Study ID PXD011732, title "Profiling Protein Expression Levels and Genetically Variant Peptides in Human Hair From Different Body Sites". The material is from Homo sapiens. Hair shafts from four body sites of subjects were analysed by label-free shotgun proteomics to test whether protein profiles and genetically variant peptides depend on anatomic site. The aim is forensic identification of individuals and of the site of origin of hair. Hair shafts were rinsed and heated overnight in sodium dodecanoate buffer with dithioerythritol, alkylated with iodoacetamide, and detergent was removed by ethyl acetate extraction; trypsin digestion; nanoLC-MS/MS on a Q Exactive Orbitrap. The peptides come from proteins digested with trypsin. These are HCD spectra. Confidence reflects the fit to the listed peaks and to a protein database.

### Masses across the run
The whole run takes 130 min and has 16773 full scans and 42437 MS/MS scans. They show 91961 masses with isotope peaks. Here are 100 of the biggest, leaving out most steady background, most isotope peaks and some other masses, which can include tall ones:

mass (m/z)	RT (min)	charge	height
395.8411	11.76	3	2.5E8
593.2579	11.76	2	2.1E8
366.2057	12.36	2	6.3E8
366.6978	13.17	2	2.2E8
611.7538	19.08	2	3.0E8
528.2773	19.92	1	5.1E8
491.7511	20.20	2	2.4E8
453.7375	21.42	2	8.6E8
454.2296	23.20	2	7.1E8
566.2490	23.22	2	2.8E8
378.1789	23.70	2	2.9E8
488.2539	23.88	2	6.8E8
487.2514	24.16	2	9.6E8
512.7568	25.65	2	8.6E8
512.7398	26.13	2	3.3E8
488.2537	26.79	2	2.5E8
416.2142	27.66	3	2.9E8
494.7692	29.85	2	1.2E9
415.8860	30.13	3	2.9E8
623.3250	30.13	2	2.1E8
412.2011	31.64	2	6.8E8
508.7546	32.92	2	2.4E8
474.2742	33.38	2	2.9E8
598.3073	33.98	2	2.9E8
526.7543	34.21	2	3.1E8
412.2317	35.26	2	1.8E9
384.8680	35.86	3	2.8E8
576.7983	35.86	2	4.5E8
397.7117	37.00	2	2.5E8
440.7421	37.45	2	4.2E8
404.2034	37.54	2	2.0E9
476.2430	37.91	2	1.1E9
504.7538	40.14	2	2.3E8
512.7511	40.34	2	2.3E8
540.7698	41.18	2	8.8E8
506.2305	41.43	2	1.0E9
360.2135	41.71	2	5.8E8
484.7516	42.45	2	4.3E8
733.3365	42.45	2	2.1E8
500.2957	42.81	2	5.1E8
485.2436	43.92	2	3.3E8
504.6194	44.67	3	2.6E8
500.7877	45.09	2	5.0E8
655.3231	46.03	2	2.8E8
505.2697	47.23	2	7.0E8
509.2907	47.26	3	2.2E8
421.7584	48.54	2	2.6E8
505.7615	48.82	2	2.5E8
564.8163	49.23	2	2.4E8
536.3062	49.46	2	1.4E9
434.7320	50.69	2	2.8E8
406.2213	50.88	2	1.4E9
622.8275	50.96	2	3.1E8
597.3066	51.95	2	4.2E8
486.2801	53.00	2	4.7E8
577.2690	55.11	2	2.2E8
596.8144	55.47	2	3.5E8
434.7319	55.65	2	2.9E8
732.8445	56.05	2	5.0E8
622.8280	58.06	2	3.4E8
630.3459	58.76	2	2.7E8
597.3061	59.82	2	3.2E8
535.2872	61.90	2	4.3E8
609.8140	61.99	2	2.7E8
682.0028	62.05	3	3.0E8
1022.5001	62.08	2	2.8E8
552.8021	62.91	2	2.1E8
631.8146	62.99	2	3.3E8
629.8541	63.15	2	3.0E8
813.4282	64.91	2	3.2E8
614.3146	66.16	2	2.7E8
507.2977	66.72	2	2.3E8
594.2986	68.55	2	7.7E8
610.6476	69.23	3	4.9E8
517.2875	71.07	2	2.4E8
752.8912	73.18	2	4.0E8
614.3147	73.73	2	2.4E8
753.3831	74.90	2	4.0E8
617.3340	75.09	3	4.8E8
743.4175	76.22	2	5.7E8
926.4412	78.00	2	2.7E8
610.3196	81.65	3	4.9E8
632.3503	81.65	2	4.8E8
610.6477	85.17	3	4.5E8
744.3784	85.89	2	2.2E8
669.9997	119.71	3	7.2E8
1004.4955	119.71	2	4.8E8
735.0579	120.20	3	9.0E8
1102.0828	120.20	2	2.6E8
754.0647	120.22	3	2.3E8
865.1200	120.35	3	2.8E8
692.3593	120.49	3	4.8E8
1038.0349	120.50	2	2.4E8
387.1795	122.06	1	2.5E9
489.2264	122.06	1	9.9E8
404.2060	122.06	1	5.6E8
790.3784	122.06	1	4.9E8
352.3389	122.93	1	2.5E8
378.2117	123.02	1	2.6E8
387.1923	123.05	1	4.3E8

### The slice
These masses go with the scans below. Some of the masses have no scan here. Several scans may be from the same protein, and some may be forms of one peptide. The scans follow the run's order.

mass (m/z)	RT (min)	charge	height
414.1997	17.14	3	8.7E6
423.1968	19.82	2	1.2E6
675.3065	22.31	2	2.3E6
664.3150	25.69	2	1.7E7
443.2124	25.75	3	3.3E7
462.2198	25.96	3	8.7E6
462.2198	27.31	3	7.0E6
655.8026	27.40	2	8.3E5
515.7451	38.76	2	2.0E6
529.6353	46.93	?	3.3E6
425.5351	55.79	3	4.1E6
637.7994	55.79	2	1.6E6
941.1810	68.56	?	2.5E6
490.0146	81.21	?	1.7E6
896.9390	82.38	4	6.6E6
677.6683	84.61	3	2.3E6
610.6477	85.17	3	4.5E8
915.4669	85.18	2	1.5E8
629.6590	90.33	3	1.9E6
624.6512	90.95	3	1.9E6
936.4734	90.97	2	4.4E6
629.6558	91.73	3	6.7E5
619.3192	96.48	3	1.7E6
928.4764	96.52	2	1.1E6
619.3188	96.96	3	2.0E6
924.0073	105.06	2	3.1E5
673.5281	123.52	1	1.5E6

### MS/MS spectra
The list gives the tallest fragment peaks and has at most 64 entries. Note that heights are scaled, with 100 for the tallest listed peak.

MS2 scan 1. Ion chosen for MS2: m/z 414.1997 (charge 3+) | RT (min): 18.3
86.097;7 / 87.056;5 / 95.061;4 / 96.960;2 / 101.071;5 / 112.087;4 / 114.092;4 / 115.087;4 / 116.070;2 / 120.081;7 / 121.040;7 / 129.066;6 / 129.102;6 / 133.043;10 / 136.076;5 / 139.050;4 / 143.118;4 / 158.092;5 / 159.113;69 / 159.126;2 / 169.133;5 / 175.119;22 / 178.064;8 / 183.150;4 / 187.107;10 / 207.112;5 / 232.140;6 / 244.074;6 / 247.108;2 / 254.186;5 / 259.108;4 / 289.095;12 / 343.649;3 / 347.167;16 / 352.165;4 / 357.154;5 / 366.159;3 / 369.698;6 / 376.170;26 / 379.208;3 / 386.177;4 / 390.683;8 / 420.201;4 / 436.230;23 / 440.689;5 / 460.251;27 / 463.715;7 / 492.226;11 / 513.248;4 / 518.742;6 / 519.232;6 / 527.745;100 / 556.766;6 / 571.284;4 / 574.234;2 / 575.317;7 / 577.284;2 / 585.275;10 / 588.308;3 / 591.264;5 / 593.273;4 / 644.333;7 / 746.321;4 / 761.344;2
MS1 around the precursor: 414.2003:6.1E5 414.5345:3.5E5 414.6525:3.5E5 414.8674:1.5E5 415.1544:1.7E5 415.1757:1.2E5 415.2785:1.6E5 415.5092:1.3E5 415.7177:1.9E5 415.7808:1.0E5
Likeliest peptide: no peptide assigned

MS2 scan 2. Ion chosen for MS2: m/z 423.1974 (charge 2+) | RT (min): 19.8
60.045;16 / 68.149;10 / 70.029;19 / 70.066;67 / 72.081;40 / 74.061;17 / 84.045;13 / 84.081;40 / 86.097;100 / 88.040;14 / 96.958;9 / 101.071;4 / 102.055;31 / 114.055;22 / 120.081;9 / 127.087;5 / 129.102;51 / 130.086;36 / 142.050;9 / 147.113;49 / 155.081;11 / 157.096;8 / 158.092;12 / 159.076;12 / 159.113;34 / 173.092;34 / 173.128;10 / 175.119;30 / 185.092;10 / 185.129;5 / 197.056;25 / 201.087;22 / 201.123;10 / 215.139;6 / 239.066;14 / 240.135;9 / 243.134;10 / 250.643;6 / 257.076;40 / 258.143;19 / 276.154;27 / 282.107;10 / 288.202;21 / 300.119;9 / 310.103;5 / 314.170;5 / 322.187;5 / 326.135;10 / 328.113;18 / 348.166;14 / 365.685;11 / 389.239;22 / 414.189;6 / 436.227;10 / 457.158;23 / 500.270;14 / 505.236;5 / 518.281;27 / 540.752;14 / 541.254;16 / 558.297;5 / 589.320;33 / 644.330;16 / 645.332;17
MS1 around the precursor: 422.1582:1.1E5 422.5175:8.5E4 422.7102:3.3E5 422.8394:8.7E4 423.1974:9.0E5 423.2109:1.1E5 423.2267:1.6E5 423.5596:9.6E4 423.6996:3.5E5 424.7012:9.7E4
Likeliest peptide: (+26.02)-EGDEEIK
How sure: 65%
Alternative assignments: (+26.02)-EGDEIEK, probability 25%
Two adjacent residues could be the other way round.
From: Rho guanine nucleotide exchange factor 33 (ARHGEF33, A8MVX0), if the peptide is right
Assigned peaks for the first candidate: y1 at 147.113 | y3 at 389.239 | y4 at 518.281 | b3 at 328.113 | b4 at 457.158 | y1-H2O at 129.102 | y1-NH3 at 130.086 | y4-H2O at 500.270 | b3-H2O at 310.103 | a2 at 185.092 | a3 at 300.119 | precursor-H2O 2+ at 414.189 | imm(E-H2O) at 84.045 | imm(K-NH3) at 84.081 | imm(L/I) at 86.097 | imm(D) at 88.040 | imm(E) at 102.055

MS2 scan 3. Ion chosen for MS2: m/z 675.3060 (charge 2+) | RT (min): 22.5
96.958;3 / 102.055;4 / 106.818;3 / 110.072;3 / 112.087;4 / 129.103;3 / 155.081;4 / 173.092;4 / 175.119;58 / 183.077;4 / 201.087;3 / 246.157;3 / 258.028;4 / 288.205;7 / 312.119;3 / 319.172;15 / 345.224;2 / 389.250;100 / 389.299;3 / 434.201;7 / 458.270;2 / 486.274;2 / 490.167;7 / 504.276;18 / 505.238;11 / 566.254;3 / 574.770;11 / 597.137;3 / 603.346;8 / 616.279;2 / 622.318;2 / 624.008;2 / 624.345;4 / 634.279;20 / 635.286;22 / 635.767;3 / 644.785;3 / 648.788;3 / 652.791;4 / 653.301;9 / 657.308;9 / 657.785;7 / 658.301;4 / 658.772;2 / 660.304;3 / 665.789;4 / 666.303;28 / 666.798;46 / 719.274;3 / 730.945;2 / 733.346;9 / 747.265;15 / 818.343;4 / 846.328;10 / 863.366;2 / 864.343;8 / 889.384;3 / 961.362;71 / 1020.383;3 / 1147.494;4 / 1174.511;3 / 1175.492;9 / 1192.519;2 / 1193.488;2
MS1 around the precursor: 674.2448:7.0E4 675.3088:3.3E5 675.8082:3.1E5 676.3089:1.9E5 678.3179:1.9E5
Likeliest peptide: SNHEEEVNTLR plus a sodium ion in place of a proton (+21.982 Da), site not determined
How sure: 70%
Assigned peaks: y1 at 175.119 | y2 at 288.205 | y3 at 389.250 | y9 2+ at 574.770 | b4 at 490.167 | b8 at 961.362 | b10 at 1175.492 | y4-NH3 at 486.274 | y9-NH3 2+ at 566.254 | a10 at 1147.494 | precursor-H2O 2+ at 666.303 | precursor-NH3 2+ at 666.798 | imm(E) at 102.055 | imm(H) at 110.072 | imm(R-NH3) at 112.087

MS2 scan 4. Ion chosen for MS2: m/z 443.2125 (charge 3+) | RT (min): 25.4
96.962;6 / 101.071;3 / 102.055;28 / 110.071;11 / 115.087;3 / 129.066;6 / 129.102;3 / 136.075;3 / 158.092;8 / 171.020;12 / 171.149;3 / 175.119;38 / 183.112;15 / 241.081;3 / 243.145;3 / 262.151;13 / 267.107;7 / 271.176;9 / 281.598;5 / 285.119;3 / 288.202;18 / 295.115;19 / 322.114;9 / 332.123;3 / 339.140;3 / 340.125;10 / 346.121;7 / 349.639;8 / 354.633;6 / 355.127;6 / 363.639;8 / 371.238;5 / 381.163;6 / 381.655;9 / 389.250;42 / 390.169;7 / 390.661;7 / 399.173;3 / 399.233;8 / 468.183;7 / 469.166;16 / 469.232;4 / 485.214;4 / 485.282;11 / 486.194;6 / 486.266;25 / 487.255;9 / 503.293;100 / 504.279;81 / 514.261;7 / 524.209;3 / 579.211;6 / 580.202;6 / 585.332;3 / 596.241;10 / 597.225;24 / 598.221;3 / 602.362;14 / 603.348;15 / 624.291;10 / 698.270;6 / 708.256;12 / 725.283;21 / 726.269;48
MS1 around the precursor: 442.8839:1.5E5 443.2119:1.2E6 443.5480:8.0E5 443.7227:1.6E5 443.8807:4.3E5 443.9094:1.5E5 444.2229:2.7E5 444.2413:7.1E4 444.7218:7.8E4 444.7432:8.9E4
Likeliest peptide: SNHEEEVNTLR
How sure: 99%
Assigned peaks: y1 at 175.119 | y2 at 288.202 | y3 at 389.250 | y4 at 503.293 | y5 at 602.362 | b3 at 339.140 | b4 at 468.183 | b5 at 597.225 | b6 at 726.269 | b6 2+ at 363.639 | y1-NH3 at 158.092 | y2-NH3 at 271.176 | y3-H2O at 371.238 | y4-H2O at 485.282 | y4-NH3 at 486.266 | y4-H2O 2+ at 243.145 | y5-NH3 at 585.332 | b3-NH3 at 322.114 | b5-H2O at 579.211 | b5-NH3 at 580.202 | b6-H2O at 708.256 | b6-H2O 2+ at 354.633 | b6-NH3 2+ at 355.127 | a6 at 698.270 | internal-HE at 267.107 | imm(E) at 102.055 | imm(H) at 110.071

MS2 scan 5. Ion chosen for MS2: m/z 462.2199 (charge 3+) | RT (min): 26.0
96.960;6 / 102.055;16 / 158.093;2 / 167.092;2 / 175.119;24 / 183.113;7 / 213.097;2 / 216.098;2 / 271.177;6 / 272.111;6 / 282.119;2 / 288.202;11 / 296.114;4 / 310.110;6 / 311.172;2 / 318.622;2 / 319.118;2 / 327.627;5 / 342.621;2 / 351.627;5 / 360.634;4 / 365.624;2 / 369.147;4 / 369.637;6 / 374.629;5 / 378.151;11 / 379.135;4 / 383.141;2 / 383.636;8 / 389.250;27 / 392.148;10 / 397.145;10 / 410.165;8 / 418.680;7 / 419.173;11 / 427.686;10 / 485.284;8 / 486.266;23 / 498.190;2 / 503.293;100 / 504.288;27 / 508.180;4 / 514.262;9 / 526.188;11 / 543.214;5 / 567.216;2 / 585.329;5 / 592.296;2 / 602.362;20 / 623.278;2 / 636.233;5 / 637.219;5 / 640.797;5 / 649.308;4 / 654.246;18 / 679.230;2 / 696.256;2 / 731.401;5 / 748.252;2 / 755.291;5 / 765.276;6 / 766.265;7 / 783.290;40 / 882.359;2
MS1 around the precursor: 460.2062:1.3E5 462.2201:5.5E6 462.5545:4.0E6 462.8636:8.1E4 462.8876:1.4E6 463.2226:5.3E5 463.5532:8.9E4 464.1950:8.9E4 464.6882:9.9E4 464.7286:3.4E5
Likeliest peptide: SNH(+57.02)EEEVNTLR
How sure: 40%
Alternative assignments: (+57.02)-SNHEEEVNTLR, probability 30%
Too few site-determining ions to place the modification firmly.
Assigned peaks for the first candidate: y1 at 175.119 | y2 at 288.202 | y3 at 389.250 | y4 at 503.293 | y5 at 602.362 | y6 at 731.401 | y10 2+ at 649.308 | b5 at 654.246 | b5 2+ at 327.627 | b6 at 783.290 | b6 2+ at 392.148 | b7 at 882.359 | y1-NH3 at 158.093 | y2-NH3 at 271.177 | y4-H2O at 485.284 | y4-NH3 at 486.266 | y5-NH3 at 585.329 | y10-NH3 2+ at 640.797 | b3-H2O at 378.151 | b3-NH3 at 379.135 | b4-NH3 at 508.180 | b5-H2O at 636.233 | b5-NH3 at 637.219 | b5-H2O 2+ at 318.622 | b6-H2O at 765.276 | b6-NH3 at 766.265 | b6-H2O 2+ at 383.141 | b6-NH3 2+ at 383.636 | a6 at 755.291 | internal-NT at 216.098 | internal-NH(+57.02)EE at 567.216 | imm(E) at 102.055

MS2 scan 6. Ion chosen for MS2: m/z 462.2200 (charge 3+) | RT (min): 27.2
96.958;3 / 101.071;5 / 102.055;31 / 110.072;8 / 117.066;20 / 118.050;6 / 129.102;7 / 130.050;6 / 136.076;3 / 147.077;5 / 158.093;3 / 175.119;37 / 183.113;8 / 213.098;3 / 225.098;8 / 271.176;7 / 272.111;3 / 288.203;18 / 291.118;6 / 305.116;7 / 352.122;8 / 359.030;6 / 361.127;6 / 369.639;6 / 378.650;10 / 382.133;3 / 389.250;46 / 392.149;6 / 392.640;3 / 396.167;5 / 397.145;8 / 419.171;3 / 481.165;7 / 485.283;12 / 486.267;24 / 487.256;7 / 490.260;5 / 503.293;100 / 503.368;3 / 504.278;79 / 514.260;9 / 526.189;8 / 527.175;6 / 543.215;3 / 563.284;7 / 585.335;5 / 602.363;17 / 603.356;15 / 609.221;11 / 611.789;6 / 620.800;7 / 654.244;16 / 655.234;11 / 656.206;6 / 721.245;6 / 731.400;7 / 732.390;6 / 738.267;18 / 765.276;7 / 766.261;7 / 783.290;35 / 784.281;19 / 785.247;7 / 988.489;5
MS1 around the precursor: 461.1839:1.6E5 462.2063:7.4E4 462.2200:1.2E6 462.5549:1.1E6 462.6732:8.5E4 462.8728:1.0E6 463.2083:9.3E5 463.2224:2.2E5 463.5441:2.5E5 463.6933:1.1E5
Relative to scan 4, this peptide measures about 57.02 Da heavier. The peaks in common include that scan's y1, y2, y3, y4 and y5. Moved by the same mass, divided by the ion's charge: that scan's b5 to 654.244, b6 to 783.290, b6 2+ to 392.149.
Likeliest peptide: (+57.02)-SNHEEEVNTLR
How sure: 80%
Alternative assignments: SNH(+57.02)EEEVNTLR, probability 5%
Too few site-determining ions to place the modification firmly.
Assigned peaks for the first candidate: y1 at 175.119 | y2 at 288.203 | y3 at 389.250 | y4 at 503.293 | y5 at 602.363 | y6 at 731.400 | y10 2+ at 620.800 | b5 at 654.244 | b6 at 783.290 | b6 2+ at 392.149 | y1-NH3 at 158.093 | y2-NH3 at 271.176 | y4-H2O at 485.283 | y4-NH3 at 486.267 | y5-NH3 at 585.335 | y10-H2O 2+ at 611.789 | b6-H2O at 765.276 | b6-NH3 at 766.261 | a1 at 117.066 | imm(E) at 102.055 | imm(H) at 110.072

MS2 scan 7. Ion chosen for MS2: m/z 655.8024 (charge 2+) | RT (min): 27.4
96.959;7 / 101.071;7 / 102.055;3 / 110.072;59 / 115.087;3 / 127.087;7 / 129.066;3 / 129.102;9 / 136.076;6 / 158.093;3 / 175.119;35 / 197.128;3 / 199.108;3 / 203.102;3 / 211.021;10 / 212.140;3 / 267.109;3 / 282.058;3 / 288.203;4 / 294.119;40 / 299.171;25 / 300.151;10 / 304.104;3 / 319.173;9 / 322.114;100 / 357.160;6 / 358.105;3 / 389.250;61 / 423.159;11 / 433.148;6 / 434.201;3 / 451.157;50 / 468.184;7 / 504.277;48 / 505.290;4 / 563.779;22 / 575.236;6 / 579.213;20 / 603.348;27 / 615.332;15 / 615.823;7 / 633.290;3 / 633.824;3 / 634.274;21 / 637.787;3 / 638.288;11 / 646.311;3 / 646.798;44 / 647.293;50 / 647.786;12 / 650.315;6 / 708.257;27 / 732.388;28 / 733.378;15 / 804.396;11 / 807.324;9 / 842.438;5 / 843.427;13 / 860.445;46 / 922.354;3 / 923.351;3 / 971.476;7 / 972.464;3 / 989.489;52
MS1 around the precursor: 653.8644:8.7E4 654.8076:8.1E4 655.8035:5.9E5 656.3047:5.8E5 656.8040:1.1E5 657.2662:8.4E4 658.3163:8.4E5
Compared with scan 4, this peptide measures about 17.03 Da lighter. The peaks in common include that scan's y1, y2 and y3. Moved by the same mass: that scan's b3 to 322.114, b4 to 451.157.
Likeliest peptide: SN(-17.03)HEEEVNTLR
How sure: 75%
Assigned peaks: y1 at 175.119 | y2 at 288.203 | y3 at 389.250 | y7 at 860.445 | y8 at 989.489 | y9 2+ at 563.779 | b3 at 322.114 | b4 at 451.157 | b8 at 922.354 | y1-NH3 at 158.093 | y7-H2O at 842.438 | y7-NH3 at 843.427 | y8-H2O at 971.476 | y8-NH3 at 972.464 | b3-H2O at 304.104 | b4-H2O at 433.148 | a3 at 294.119 | a4 at 423.159 | precursor-H2O 2+ at 646.798 | precursor-NH3 2+ at 647.293 | internal-HE at 267.109 | imm(E) at 102.055 | imm(H) at 110.072 | b8 isotope at 923.351

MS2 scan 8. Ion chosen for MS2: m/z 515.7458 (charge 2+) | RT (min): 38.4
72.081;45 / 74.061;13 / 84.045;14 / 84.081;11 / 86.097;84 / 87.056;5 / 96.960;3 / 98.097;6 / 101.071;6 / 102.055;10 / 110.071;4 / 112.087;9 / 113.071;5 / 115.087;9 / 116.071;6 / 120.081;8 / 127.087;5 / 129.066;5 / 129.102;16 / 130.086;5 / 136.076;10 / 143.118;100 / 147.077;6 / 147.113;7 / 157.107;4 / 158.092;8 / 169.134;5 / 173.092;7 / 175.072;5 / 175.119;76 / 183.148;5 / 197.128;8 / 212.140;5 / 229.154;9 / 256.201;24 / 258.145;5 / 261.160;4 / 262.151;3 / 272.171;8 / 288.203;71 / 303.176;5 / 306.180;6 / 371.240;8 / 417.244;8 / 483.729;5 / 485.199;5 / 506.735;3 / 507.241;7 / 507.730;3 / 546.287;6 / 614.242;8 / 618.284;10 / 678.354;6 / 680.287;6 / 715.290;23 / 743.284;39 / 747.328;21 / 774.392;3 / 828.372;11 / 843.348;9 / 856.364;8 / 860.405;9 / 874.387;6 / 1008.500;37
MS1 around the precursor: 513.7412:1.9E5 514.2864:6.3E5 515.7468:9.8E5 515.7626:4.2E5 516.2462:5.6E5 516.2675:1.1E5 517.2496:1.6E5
Likeliest peptide: unknown

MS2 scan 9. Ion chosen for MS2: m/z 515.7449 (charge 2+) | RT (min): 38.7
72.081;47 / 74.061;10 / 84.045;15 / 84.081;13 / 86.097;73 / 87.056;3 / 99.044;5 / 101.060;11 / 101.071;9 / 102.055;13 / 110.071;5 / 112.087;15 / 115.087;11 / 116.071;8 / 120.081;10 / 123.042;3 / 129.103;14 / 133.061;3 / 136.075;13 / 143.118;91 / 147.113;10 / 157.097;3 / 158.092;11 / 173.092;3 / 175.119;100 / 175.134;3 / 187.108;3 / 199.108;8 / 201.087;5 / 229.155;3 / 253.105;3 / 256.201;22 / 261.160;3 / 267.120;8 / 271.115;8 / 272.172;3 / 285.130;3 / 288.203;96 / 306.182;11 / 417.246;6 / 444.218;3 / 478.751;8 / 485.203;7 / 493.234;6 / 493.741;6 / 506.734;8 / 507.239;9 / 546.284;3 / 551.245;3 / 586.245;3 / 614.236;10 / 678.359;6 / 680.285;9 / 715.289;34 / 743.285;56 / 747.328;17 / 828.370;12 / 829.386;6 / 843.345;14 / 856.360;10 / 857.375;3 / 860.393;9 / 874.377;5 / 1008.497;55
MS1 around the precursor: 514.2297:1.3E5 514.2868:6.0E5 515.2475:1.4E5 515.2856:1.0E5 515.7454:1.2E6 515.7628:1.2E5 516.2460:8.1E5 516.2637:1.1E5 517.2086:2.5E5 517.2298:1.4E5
Likeliest peptide: no reliable match

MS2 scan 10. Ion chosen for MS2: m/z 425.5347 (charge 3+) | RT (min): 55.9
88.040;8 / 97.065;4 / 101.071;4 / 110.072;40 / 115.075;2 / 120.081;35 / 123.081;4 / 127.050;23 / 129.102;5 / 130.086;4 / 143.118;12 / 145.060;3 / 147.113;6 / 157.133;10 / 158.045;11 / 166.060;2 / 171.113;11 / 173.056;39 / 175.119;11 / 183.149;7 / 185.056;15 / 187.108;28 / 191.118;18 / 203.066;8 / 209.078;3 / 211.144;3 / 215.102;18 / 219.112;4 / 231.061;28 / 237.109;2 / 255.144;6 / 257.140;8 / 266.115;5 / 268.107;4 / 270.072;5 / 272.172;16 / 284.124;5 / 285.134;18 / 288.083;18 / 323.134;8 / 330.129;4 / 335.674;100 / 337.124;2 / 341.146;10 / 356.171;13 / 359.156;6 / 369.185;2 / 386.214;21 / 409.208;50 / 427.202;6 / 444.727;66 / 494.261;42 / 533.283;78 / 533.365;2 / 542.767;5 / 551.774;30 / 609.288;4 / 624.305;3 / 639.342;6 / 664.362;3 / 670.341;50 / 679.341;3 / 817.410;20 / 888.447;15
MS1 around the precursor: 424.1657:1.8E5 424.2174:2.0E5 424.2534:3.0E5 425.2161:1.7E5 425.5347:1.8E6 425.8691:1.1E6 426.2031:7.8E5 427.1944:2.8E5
Likeliest peptide: GN(+0.98)DVAFHFNPR
How sure: 99%
From: Galectin-3 (LGALS3, P17931)
Assigned peaks: y1 at 175.119 | y2 at 272.172 | y3 at 386.214 | y4 at 533.283 | y5 at 670.341 | y5 2+ at 335.674 | y6 at 817.410 | y6 2+ at 409.208 | y7 at 888.447 | y7 2+ at 444.727 | y8 2+ at 494.261 | y9 2+ at 551.774 | y10 2+ at 609.288 | b2 at 173.056 | b3 at 288.083 | y2-NH3 at 255.144 | y3-NH3 at 369.185 | y9-H2O 2+ at 542.767 | b3-H2O at 270.072 | a2 at 145.060 | internal-VA-CO at 143.118 | internal-VA at 171.113 | internal-DV-CO at 187.108 | internal-AF-CO at 191.118 | internal-N(+0.98)D-CO at 203.066 | internal-DV at 215.102 | internal-AF at 219.112 | internal-N(+0.98)D at 231.061 | internal-FH-CO at 257.140 | internal-FH at 285.134 | internal-N(+0.98)DV at 330.129 | internal-AFH at 356.171 | imm(D) at 88.040 | imm(H) at 110.072 | imm(F) at 120.081

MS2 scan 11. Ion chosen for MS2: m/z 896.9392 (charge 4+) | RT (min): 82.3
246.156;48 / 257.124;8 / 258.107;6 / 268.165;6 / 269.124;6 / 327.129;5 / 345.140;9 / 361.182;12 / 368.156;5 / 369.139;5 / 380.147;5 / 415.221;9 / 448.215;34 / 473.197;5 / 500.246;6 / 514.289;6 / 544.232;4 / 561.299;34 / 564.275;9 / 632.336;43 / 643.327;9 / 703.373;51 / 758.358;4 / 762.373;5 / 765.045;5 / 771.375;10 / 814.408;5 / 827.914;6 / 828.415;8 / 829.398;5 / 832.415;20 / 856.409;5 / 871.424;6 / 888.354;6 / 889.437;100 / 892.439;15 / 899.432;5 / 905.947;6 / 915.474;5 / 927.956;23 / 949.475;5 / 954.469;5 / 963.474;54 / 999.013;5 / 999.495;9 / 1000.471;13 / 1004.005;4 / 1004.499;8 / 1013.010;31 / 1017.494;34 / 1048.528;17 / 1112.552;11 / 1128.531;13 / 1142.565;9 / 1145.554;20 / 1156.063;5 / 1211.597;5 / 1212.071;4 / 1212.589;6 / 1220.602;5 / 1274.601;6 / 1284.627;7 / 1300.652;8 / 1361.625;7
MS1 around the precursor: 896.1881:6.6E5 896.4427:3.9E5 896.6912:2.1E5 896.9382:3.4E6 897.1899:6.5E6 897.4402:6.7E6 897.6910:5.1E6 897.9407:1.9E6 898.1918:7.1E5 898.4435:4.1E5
Likeliest peptide: AQESRSVHVGDSNVKGM(+15.99)MGPGVNPTTPEAEENLK as its M+3 isotope
How sure: 45%
Alternative assignments: AQESRSVHVGDSNVKGMM(+15.99)GPGVNPTTPEAEENLK as its M+3 isotope, probability 10%
Too few site-determining ions to place the modification firmly.
From: Rho guanine nucleotide exchange factor 33 (ARHGEF33, A8MVX0), if the peptide is right
Assigned peaks for the first candidate: y5 at 632.336 | y6 at 703.373 | y7 at 832.415 | y17 2+ at 892.439 | y7-H2O at 814.408 | y11-NH3 at 1211.597 | y22-H2O 2+ at 1156.063

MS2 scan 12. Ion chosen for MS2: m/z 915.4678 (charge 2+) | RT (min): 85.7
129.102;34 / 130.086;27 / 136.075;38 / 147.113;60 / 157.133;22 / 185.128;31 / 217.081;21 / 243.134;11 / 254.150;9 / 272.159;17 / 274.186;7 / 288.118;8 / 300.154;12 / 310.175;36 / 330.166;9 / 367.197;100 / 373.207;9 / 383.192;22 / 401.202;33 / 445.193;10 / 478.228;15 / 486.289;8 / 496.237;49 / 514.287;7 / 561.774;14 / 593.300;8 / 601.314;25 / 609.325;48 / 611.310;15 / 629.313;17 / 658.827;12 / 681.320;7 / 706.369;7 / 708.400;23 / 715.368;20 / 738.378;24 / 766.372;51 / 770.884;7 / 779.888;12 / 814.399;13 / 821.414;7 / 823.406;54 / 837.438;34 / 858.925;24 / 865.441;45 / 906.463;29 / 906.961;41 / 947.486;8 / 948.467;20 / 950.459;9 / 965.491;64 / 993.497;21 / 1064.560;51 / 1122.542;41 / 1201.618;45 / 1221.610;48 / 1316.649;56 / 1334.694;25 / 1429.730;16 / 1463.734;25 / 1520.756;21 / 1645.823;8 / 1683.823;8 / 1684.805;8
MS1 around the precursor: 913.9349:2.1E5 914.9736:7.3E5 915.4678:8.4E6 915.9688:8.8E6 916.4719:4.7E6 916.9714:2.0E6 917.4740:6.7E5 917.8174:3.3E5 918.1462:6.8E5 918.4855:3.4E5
Likeliest peptide: LASELDHVQEVLEGYK
How sure: 99%
Assigned peaks: y1 at 147.113 | y2 at 310.175 | y3 at 367.197 | y4 at 496.237 | y5 at 609.325 | y7 at 837.438 | y8 at 965.491 | y9 at 1064.560 | y10 at 1201.618 | y10 2+ at 601.314 | y11 at 1316.649 | y11 2+ at 658.827 | y12 at 1429.730 | y12 2+ at 715.368 | y13 2+ at 779.888 | y14 2+ at 823.406 | y15 2+ at 858.925 | b2 at 185.128 | b3 at 272.159 | b4 at 401.202 | b5 at 514.287 | b6 at 629.313 | b7 at 766.372 | b8 at 865.441 | b9 at 993.497 | b10 at 1122.542 | b10 2+ at 561.774 | b11 at 1221.610 | b11 2+ at 611.310 | b12 at 1334.694 | b13 at 1463.734 | b14 at 1520.756 | b15 at 1683.823 | y1-H2O at 129.102 | y1-NH3 at 130.086 | y4-H2O at 478.228 | y8-H2O at 947.486 | y8-NH3 at 948.467 | y12-H2O 2+ at 706.369 | y13-H2O 2+ at 770.884 | y14-H2O 2+ at 814.399 | b3-H2O at 254.150 | b4-H2O at 383.192 | a2 at 157.133 | a4 at 373.207 | a5 at 486.289 | a7 at 738.378 | precursor-H2O 2+ at 906.463 | precursor-NH3 2+ at 906.961 | internal-SE at 217.081 | internal-EL at 243.134 | internal-ASE at 288.118 | internal-LEG at 300.154 | internal-SEL at 330.166 | internal-SELD at 445.193 | imm(Y) at 136.075

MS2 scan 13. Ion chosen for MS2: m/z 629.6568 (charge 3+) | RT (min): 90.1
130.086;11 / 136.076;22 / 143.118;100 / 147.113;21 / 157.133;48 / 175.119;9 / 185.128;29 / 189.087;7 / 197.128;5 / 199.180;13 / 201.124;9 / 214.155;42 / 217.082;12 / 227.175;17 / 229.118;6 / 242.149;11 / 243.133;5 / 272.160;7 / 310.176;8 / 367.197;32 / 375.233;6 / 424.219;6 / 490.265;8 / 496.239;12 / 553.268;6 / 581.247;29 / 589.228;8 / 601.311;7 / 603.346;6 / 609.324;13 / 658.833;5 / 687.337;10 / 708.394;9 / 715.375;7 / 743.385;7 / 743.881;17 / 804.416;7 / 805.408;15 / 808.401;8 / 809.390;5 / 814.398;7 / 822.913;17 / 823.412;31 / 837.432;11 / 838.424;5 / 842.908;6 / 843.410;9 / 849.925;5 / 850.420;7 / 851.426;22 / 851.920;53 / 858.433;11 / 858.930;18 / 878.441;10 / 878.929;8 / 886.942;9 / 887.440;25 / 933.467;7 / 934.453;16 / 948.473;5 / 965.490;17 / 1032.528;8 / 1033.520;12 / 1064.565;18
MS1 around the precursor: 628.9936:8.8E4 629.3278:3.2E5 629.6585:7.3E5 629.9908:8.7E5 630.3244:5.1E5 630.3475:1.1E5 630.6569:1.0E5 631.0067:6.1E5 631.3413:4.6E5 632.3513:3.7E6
Likeliest peptide: LASELD(+57.02)HVQEVLEGYK
How sure: 40%
Alternative assignments: LASELDH(+57.02)VQEVLEGYK, probability 30%
Too few site-determining ions to place the modification firmly.
Assigned peaks for the first candidate: y1 at 147.113 | y2 at 310.176 | y3 at 367.197 | y4 at 496.239 | y5 at 609.324 | y6 at 708.394 | y7 at 837.432 | y8 at 965.490 | y9 at 1064.565 | y10 2+ at 601.311 | y11 2+ at 687.337 | y12 2+ at 743.881 | y13 2+ at 808.401 | y14 2+ at 851.920 | y15 2+ at 887.440 | b2 at 185.128 | b3 at 272.160 | y1-NH3 at 130.086 | y8-NH3 at 948.473 | y14-H2O 2+ at 842.908 | y14-NH3 2+ at 843.410 | y15-NH3 2+ at 878.929 | a2 at 157.133 | internal-SE-CO at 189.087 | internal-EV-CO at 201.124 | internal-SE at 217.082 | internal-EV at 229.118 | internal-EL at 243.133 | imm(Y) at 136.076

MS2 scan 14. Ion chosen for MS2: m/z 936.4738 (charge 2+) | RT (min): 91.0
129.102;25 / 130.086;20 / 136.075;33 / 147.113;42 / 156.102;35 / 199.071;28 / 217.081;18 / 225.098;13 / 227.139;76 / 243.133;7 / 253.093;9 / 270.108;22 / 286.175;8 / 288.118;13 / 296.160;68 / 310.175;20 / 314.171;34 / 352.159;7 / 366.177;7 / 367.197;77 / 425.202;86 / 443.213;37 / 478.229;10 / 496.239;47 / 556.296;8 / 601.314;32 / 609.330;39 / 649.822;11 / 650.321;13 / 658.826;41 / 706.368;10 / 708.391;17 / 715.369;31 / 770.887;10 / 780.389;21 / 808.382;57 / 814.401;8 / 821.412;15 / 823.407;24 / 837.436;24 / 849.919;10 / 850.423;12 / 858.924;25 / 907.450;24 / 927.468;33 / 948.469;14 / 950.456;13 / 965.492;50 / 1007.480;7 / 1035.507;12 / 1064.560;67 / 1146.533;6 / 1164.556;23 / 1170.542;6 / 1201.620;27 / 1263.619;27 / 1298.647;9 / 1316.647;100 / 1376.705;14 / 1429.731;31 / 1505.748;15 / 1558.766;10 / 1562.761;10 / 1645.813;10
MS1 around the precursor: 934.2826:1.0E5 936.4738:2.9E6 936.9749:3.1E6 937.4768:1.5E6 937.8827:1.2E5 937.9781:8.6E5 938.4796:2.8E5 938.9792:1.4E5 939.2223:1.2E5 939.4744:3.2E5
Relative to scan 12, this peptide measures about 42.01 Da heavier. The peaks in common include that scan's y10, y10 2+, y11, y11 2+, y12, y12 2+, y14 2+ and y15 2+. Moved by the same mass: scan 12's b2 to 227.139, b3 to 314.171, b4 to 443.213, b5 to 556.296, b7 to 808.382.
Likeliest peptide: (+42.01)-LASELDHVQEVLEGYK
How sure: 90%
Assigned peaks: y1 at 147.113 | y2 at 310.175 | y3 at 367.197 | y4 at 496.239 | y6 at 708.391 | y7 at 837.436 | y8 at 965.492 | y9 at 1064.560 | y10 at 1201.620 | y10 2+ at 601.314 | y11 at 1316.647 | y11 2+ at 658.826 | y12 at 1429.731 | y12 2+ at 715.369 | y13 at 1558.766 | y14 at 1645.813 | y14 2+ at 823.407 | y15 2+ at 858.924 | b1 at 156.102 | b2 at 227.139 | b3 at 314.171 | b4 at 443.213 | b5 at 556.296 | b7 at 808.382 | b8 at 907.450 | b9 at 1035.507 | b10 at 1164.556 | b11 at 1263.619 | b12 at 1376.705 | b13 at 1505.748 | b14 at 1562.761 | y1-H2O at 129.102 | y1-NH3 at 130.086 | y4-H2O at 478.229 | y8-NH3 at 948.469 | y11-H2O at 1298.647 | y11-H2O 2+ at 649.822 | y12-H2O 2+ at 706.368 | y13-H2O 2+ at 770.887 | y14-H2O 2+ at 814.401 | y15-H2O 2+ at 849.919 | b3-H2O at 296.160 | b4-H2O at 425.202 | b10-H2O at 1146.533 | a3 at 286.175 | a7 at 780.389 | precursor-H2O 2+ at 927.468 | internal-SE-H2O at 199.071 | internal-SE at 217.081 | internal-DH-CO at 225.098 | internal-EL at 243.133 | internal-DH at 253.093 | internal-ASE-H2O at 270.108 | internal-ASE at 288.118 | internal-DHV at 352.159 | internal-LDH at 366.177 | imm(Y) at 136.075 | y11-H2O 2+ isotope at 650.321 | y15-H2O 2+ isotope at 850.423

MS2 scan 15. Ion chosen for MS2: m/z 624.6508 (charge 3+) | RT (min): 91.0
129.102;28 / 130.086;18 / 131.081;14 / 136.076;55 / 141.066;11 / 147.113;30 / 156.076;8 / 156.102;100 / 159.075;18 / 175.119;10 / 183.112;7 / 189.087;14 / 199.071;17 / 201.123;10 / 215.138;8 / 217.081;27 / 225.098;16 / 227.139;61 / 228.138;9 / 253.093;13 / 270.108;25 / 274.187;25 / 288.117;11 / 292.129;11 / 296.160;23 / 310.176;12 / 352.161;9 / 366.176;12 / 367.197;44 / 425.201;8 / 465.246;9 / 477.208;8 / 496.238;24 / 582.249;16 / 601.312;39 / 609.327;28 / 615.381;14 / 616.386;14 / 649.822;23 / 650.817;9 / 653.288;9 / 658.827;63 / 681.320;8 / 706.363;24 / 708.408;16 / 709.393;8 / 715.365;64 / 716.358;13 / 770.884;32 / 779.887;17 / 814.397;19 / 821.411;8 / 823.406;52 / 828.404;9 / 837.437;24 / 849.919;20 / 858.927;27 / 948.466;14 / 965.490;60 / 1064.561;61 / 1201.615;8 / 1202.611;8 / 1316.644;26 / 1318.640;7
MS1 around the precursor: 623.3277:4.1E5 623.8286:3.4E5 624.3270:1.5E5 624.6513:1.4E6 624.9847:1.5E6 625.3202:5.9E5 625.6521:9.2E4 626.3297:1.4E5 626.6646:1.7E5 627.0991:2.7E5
The same neutral mass as scan 14, in a different charge state and at about the same time. Recurring here: that scan's y9, y10, y10 2+, y11, y11 2+, y12 2+, y14 2+ and y15 2+.
Likeliest peptide: (+42.01)-LASELDHVQEVLEGYK
How sure: 85%
Assigned peaks: y1 at 147.113 | y2 at 310.176 | y3 at 367.197 | y4 at 496.238 | y5 at 609.327 | y7 at 837.437 | y8 at 965.490 | y9 at 1064.561 | y10 at 1201.615 | y10 2+ at 601.312 | y11 at 1316.644 | y11 2+ at 658.827 | y12 2+ at 715.365 | y13 2+ at 779.887 | y14 2+ at 823.406 | y15 2+ at 858.927 | b1 at 156.102 | b2 at 227.139 | y1-H2O at 129.102 | y1-NH3 at 130.086 | y8-NH3 at 948.466 | y11-H2O 2+ at 649.822 | y12-H2O 2+ at 706.363 | y13-H2O 2+ at 770.884 | y14-H2O 2+ at 814.397 | y15-H2O 2+ at 849.919 | b3-H2O at 296.160 | b4-H2O at 425.201 | internal-AS-CO at 131.081 | internal-AS-H2O at 141.066 | internal-AS at 159.075 | internal-SE-CO at 189.087 | internal-SE-H2O at 199.071 | internal-SE at 217.081 | internal-DH-CO at 225.098 | internal-DH at 253.093 | internal-ASE-H2O at 270.108 | internal-ASE at 288.117 | internal-DHV at 352.161 | internal-LDH at 366.176 | internal-LDHV at 465.246 | imm(Y) at 136.076 | y10 isotope at 1202.611

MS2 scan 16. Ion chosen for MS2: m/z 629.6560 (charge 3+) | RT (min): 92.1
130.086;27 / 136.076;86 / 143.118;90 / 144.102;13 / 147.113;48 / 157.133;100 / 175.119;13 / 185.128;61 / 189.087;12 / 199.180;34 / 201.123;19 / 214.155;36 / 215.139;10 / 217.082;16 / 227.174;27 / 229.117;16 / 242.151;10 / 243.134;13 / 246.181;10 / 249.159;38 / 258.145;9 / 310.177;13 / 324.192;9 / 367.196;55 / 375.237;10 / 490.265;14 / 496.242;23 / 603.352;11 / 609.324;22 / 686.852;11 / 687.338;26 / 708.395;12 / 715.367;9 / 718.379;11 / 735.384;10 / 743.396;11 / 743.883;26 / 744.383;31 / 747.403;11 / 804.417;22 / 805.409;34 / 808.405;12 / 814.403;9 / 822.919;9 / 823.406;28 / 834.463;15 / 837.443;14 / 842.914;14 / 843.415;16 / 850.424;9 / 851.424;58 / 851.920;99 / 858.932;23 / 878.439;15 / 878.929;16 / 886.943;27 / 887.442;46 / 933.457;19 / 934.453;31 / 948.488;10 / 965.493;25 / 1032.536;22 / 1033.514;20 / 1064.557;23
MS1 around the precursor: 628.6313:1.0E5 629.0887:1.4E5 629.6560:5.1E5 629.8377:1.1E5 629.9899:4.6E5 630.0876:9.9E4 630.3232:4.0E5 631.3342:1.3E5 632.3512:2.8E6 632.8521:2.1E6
Against scan 12, this peptide measures about 57.03 Da heavier. The peaks in common include that scan's y1, y2, y3, y4, y5, y7, y8 and y9. Moved by the same mass, divided by the ion's charge: that scan's b7 to 823.406, y11 2+ to 687.338, y12 2+ to 743.883, y13 2+ to 808.405, y14 2+ to 851.920.
Likeliest peptide: LASELDH(+57.02)VQEVLEGYK
How sure: 60%
Alternative assignments: LASELD(+57.02)HVQEVLEGYK, probability 15%
Too few site-determining ions to place the modification firmly.
Assigned peaks for the first candidate: y1 at 147.113 | y2 at 310.177 | y3 at 367.196 | y4 at 496.242 | y5 at 609.324 | y6 at 708.395 | y7 at 837.443 | y8 at 965.493 | y9 at 1064.557 | y11 2+ at 687.338 | y12 2+ at 743.883 | y13 2+ at 808.405 | y14 2+ at 851.920 | y15 2+ at 887.442 | b2 at 185.128 | b7 at 823.406 | y1-NH3 at 130.086 | y14-H2O 2+ at 842.914 | y14-NH3 2+ at 843.415 | y15-H2O 2+ at 878.439 | y15-NH3 2+ at 878.929 | b9-NH3 at 1033.514 | a2 at 157.133 | internal-SE-CO at 189.087 | internal-LD-CO at 201.123 | internal-EL-CO at 215.139 | internal-SE at 217.082 | internal-LD at 229.117 | internal-EL at 243.134 | imm(Y) at 136.076 | y12 2+ isotope at 744.383

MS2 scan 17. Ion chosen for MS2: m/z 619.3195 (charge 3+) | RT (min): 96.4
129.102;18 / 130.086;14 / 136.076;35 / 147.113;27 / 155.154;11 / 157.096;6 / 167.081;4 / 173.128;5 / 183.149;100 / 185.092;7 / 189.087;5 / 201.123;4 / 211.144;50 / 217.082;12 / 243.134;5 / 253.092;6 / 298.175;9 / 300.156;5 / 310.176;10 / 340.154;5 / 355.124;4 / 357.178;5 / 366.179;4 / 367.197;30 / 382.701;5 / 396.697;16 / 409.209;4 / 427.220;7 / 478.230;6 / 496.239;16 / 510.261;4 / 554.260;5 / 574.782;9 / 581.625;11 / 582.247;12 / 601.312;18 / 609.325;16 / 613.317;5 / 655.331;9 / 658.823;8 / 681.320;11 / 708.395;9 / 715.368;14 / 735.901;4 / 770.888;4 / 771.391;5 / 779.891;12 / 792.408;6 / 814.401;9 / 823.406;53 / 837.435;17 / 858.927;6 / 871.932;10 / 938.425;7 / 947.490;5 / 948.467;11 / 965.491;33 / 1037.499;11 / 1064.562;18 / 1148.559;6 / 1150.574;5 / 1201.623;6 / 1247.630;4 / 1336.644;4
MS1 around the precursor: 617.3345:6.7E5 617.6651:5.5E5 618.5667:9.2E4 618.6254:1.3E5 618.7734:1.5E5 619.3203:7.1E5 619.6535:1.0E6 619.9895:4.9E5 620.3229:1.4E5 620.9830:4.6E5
Relative to scan 12, the neutral mass is about 26.02 Da heavier. Recurring here: scan 12's y9, y10, y10 2+, y11 2+, y12 2+, y13 2+, y14 2+ and y15 2+. Shifted by that mass: scan 12's b2 to 211.144, b3 to 298.175, b4 to 427.220, b6 to 655.331, b10 to 1148.559.
Likeliest peptide: (+26.02)-LASELDHVQEVLEGYK
How sure: 60%
Assigned peaks: y1 at 147.113 | y2 at 310.176 | y3 at 367.197 | y4 at 496.239 | y5 at 609.325 | y6 at 708.395 | y7 at 837.435 | y8 at 965.491 | y9 at 1064.562 | y10 at 1201.623 | y10 2+ at 601.312 | y11 2+ at 658.823 | y12 2+ at 715.368 | y13 2+ at 779.891 | y14 2+ at 823.406 | y15 2+ at 858.927 | b2 at 211.144 | b3 at 298.175 | b4 at 427.220 | b6 at 655.331 | b7 2+ at 396.697 | b9 2+ at 510.261 | b10 at 1148.559 | b10 2+ at 574.782 | b11 at 1247.630 | y1-H2O at 129.102 | y1-NH3 at 130.086 | y4-H2O at 478.230 | y8-H2O at 947.490 | y8-NH3 at 948.467 | y13-H2O 2+ at 770.888 | y14-H2O 2+ at 814.401 | b4-H2O at 409.209 | a2 at 183.149 | precursor-H2O 3+ at 613.317 | internal-SE-CO at 189.087 | internal-SE at 217.082 | internal-EL at 243.134 | internal-DH at 253.092 | internal-LEG at 300.156 | internal-VQE at 357.178 | internal-LDH at 366.179 | imm(Y) at 136.076 | y13-H2O 2+ isotope at 771.391

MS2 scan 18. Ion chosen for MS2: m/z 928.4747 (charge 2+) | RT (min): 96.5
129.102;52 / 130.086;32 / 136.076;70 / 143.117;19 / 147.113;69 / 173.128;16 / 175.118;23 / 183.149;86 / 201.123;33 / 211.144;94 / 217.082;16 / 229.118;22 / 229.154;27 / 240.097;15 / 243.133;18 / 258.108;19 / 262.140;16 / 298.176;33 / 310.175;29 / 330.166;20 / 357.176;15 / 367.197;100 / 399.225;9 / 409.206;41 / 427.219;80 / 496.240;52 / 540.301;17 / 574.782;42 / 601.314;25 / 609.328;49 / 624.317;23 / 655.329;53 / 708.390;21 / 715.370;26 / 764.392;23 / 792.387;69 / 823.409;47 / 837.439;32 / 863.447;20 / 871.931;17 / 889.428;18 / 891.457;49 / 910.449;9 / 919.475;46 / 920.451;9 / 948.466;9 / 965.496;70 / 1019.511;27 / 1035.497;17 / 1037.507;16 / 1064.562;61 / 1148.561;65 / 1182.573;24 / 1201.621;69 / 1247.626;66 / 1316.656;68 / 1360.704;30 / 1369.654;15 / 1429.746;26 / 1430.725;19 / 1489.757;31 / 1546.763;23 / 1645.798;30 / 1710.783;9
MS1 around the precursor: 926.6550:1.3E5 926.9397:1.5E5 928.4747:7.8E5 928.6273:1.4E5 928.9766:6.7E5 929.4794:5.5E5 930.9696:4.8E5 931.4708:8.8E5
Likeliest peptide: (+26.02)-LASELDHVQEVLEGYK
How sure: 45%
Assigned peaks: y1 at 147.113 | y2 at 310.175 | y3 at 367.197 | y4 at 496.240 | y5 at 609.328 | y6 at 708.390 | y7 at 837.439 | y8 at 965.496 | y9 at 1064.562 | y10 at 1201.621 | y10 2+ at 601.314 | y11 at 1316.656 | y12 at 1429.746 | y12 2+ at 715.370 | y14 at 1645.798 | y14 2+ at 823.409 | b2 at 211.144 | b3 at 298.176 | b4 at 427.219 | b5 at 540.301 | b6 at 655.329 | b7 at 792.387 | b8 at 891.457 | b9 at 1019.511 | b10 at 1148.561 | b10 2+ at 574.782 | b11 at 1247.626 | b11 2+ at 624.317 | b12 at 1360.704 | b13 at 1489.757 | b14 at 1546.763 | y1-H2O at 129.102 | y1-NH3 at 130.086 | y8-NH3 at 948.466 | b4-H2O at 409.206 | a2 at 183.149 | a4 at 399.225 | a7 at 764.392 | precursor-H2O 2+ at 919.475 | internal-LD-CO at 201.123 | internal-SE at 217.082 | internal-LD at 229.118 | internal-QE-H2O at 240.097 | internal-EL at 243.133 | internal-QE at 258.108 | internal-SEL at 330.166 | internal-VQE at 357.176 | imm(Y) at 136.076

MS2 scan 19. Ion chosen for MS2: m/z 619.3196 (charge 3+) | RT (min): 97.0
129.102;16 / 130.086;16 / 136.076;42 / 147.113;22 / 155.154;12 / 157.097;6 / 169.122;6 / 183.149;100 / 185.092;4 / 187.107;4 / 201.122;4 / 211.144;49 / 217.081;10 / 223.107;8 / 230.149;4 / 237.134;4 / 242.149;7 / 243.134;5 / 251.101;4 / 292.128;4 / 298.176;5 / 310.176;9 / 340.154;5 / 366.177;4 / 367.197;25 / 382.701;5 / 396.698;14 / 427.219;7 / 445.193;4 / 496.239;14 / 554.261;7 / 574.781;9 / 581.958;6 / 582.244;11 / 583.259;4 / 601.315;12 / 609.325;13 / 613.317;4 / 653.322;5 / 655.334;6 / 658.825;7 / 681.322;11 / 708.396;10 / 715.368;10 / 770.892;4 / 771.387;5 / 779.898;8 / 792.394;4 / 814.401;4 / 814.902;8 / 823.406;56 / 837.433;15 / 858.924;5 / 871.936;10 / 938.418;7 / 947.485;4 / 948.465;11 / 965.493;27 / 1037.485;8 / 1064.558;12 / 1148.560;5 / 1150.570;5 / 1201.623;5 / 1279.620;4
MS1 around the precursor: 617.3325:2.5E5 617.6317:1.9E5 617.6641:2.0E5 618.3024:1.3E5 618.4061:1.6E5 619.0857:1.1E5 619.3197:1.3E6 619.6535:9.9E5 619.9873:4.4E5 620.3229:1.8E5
Relative to scan 12, this peptide measures about 26.02 Da heavier. Recurring here: scan 12's y9, y10, y10 2+, y11 2+, y12 2+, y13 2+, y14 2+ and y15 2+. Moved by the same mass: that scan's b2 to 211.144, b3 to 298.176, b4 to 427.219, b6 to 655.334, b7 to 792.394.
Likeliest peptide: (+26.02)-LASELDHVQEVLEGYK
How sure: 70%
Assigned peaks: y1 at 147.113 | y2 at 310.176 | y3 at 367.197 | y4 at 496.239 | y5 at 609.325 | y6 at 708.396 | y7 at 837.433 | y8 at 965.493 | y9 at 1064.558 | y10 at 1201.623 | y10 2+ at 601.315 | y11 2+ at 658.825 | y12 2+ at 715.368 | y13 2+ at 779.898 | y14 2+ at 823.406 | y15 2+ at 858.924 | b2 at 211.144 | b3 at 298.176 | b4 at 427.219 | b6 at 655.334 | b7 at 792.394 | b7 2+ at 396.698 | b10 at 1148.560 | b10 2+ at 574.781 | y1-H2O at 129.102 | y1-NH3 at 130.086 | y8-H2O at 947.485 | y8-NH3 at 948.465 | y13-H2O 2+ at 770.892 | y13-NH3 2+ at 771.387 | y14-H2O 2+ at 814.401 | y14-NH3 2+ at 814.902 | a2 at 183.149 | precursor-H2O 3+ at 613.317 | internal-SE at 217.081 | internal-HV at 237.134 | internal-EL at 243.134 | internal-LDH at 366.177 | internal-SELD at 445.193 | imm(Y) at 136.076

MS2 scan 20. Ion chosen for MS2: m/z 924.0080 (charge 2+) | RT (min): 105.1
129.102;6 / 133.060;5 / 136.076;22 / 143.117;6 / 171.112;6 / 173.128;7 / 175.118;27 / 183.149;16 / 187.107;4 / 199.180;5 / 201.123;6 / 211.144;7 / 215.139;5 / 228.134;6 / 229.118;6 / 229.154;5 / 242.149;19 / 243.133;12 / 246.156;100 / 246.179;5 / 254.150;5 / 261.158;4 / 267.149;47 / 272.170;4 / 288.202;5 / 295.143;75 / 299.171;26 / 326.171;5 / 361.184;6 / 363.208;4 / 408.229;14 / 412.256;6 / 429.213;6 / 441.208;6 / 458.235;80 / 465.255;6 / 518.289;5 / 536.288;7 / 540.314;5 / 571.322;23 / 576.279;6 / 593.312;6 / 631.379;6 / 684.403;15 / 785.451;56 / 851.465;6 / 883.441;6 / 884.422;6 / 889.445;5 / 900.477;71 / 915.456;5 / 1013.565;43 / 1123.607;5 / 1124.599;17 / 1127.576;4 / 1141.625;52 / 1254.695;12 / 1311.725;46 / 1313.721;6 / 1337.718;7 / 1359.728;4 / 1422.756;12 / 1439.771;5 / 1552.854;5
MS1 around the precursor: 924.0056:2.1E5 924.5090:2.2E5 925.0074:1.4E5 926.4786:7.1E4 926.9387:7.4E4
Likeliest peptide: FFLQGIQLN(+0.98)TILPDAR
How sure: 99%
From: Lysosome-associated membrane glycoprotein 1 (LAMP1, P11279)
Assigned peaks: y1 at 175.118 | y2 at 246.156 | y3 at 361.184 | y4 at 458.235 | y5 at 571.322 | y6 at 684.403 | y7 at 785.451 | y8 at 900.477 | y9 at 1013.565 | y10 at 1141.625 | y11 at 1254.695 | y12 at 1311.725 | y13 at 1439.771 | y14 at 1552.854 | b2 at 295.143 | b3 at 408.229 | b4 at 536.288 | b5 at 593.312 | y4-NH3 at 441.208 | y8-NH3 at 883.441 | y10-H2O at 1123.607 | y10-NH3 at 1124.599 | y13-NH3 at 1422.756 | b5-NH3 at 576.279 | a2 at 267.149 | internal-GI-CO at 143.117 | internal-GI at 171.112 | internal-LP-CO at 183.149 | internal-LN(+0.98)-CO at 201.123 | internal-LP at 211.144 | internal-TI at 215.139 | internal-LN(+0.98) at 229.118 | internal-LQ at 242.149 | internal-FL at 261.158 | internal-LQG at 299.171 | internal-LPD at 326.171 | internal-LQGI at 412.256

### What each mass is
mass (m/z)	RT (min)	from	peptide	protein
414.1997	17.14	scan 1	unknown	-
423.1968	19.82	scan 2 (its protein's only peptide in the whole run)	(+26.02)-EGDEEIK (uncertain)	ARHGEF33, if the peptide is right (rests on one peptide)
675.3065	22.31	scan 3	SNHEEEVNTLR and a sodium ion in place of a proton (+21.982 Da), position not fixed by the fragments (uncertain)	-
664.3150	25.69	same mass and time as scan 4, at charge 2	SNHEEEVNTLR	-
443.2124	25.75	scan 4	SNHEEEVNTLR	-
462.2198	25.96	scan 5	SNH(+57.02)EEEVNTLR (only a guess)	-
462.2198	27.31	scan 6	(+57.02)-SNHEEEVNTLR (site uncertain)	-
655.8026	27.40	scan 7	SN(-17.03)HEEEVNTLR (uncertain)	-
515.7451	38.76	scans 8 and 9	unknown	-
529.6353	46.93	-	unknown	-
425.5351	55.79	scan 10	GN(+0.98)DVAFHFNPR	LGALS3
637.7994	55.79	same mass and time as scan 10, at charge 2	GN(+0.98)DVAFHFNPR	LGALS3
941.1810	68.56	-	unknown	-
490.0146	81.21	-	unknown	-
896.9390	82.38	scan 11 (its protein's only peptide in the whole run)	AQESRSVHVGDSNVKGM(+15.99)MGPGVNPTTPEAEENLK as its M+3 isotope (only a guess)	ARHGEF33, if the peptide is right (rests on one peptide)
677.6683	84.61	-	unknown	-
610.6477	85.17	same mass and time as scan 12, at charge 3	LASELDHVQEVLEGYK	-
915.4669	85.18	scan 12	LASELDHVQEVLEGYK	-
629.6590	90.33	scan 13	LASELD(+57.02)HVQEVLEGYK (only a guess)	-
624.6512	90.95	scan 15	(+42.01)-LASELDHVQEVLEGYK	-
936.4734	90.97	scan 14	(+42.01)-LASELDHVQEVLEGYK	-
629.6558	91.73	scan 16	LASELDH(+57.02)VQEVLEGYK (uncertain)	-
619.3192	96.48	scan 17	(+26.02)-LASELDHVQEVLEGYK (uncertain)	-
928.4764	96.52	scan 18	(+26.02)-LASELDHVQEVLEGYK (only a guess)	-
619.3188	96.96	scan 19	(+26.02)-LASELDHVQEVLEGYK (uncertain)	-
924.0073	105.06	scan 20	FFLQGIQLN(+0.98)TILPDAR	LAMP1
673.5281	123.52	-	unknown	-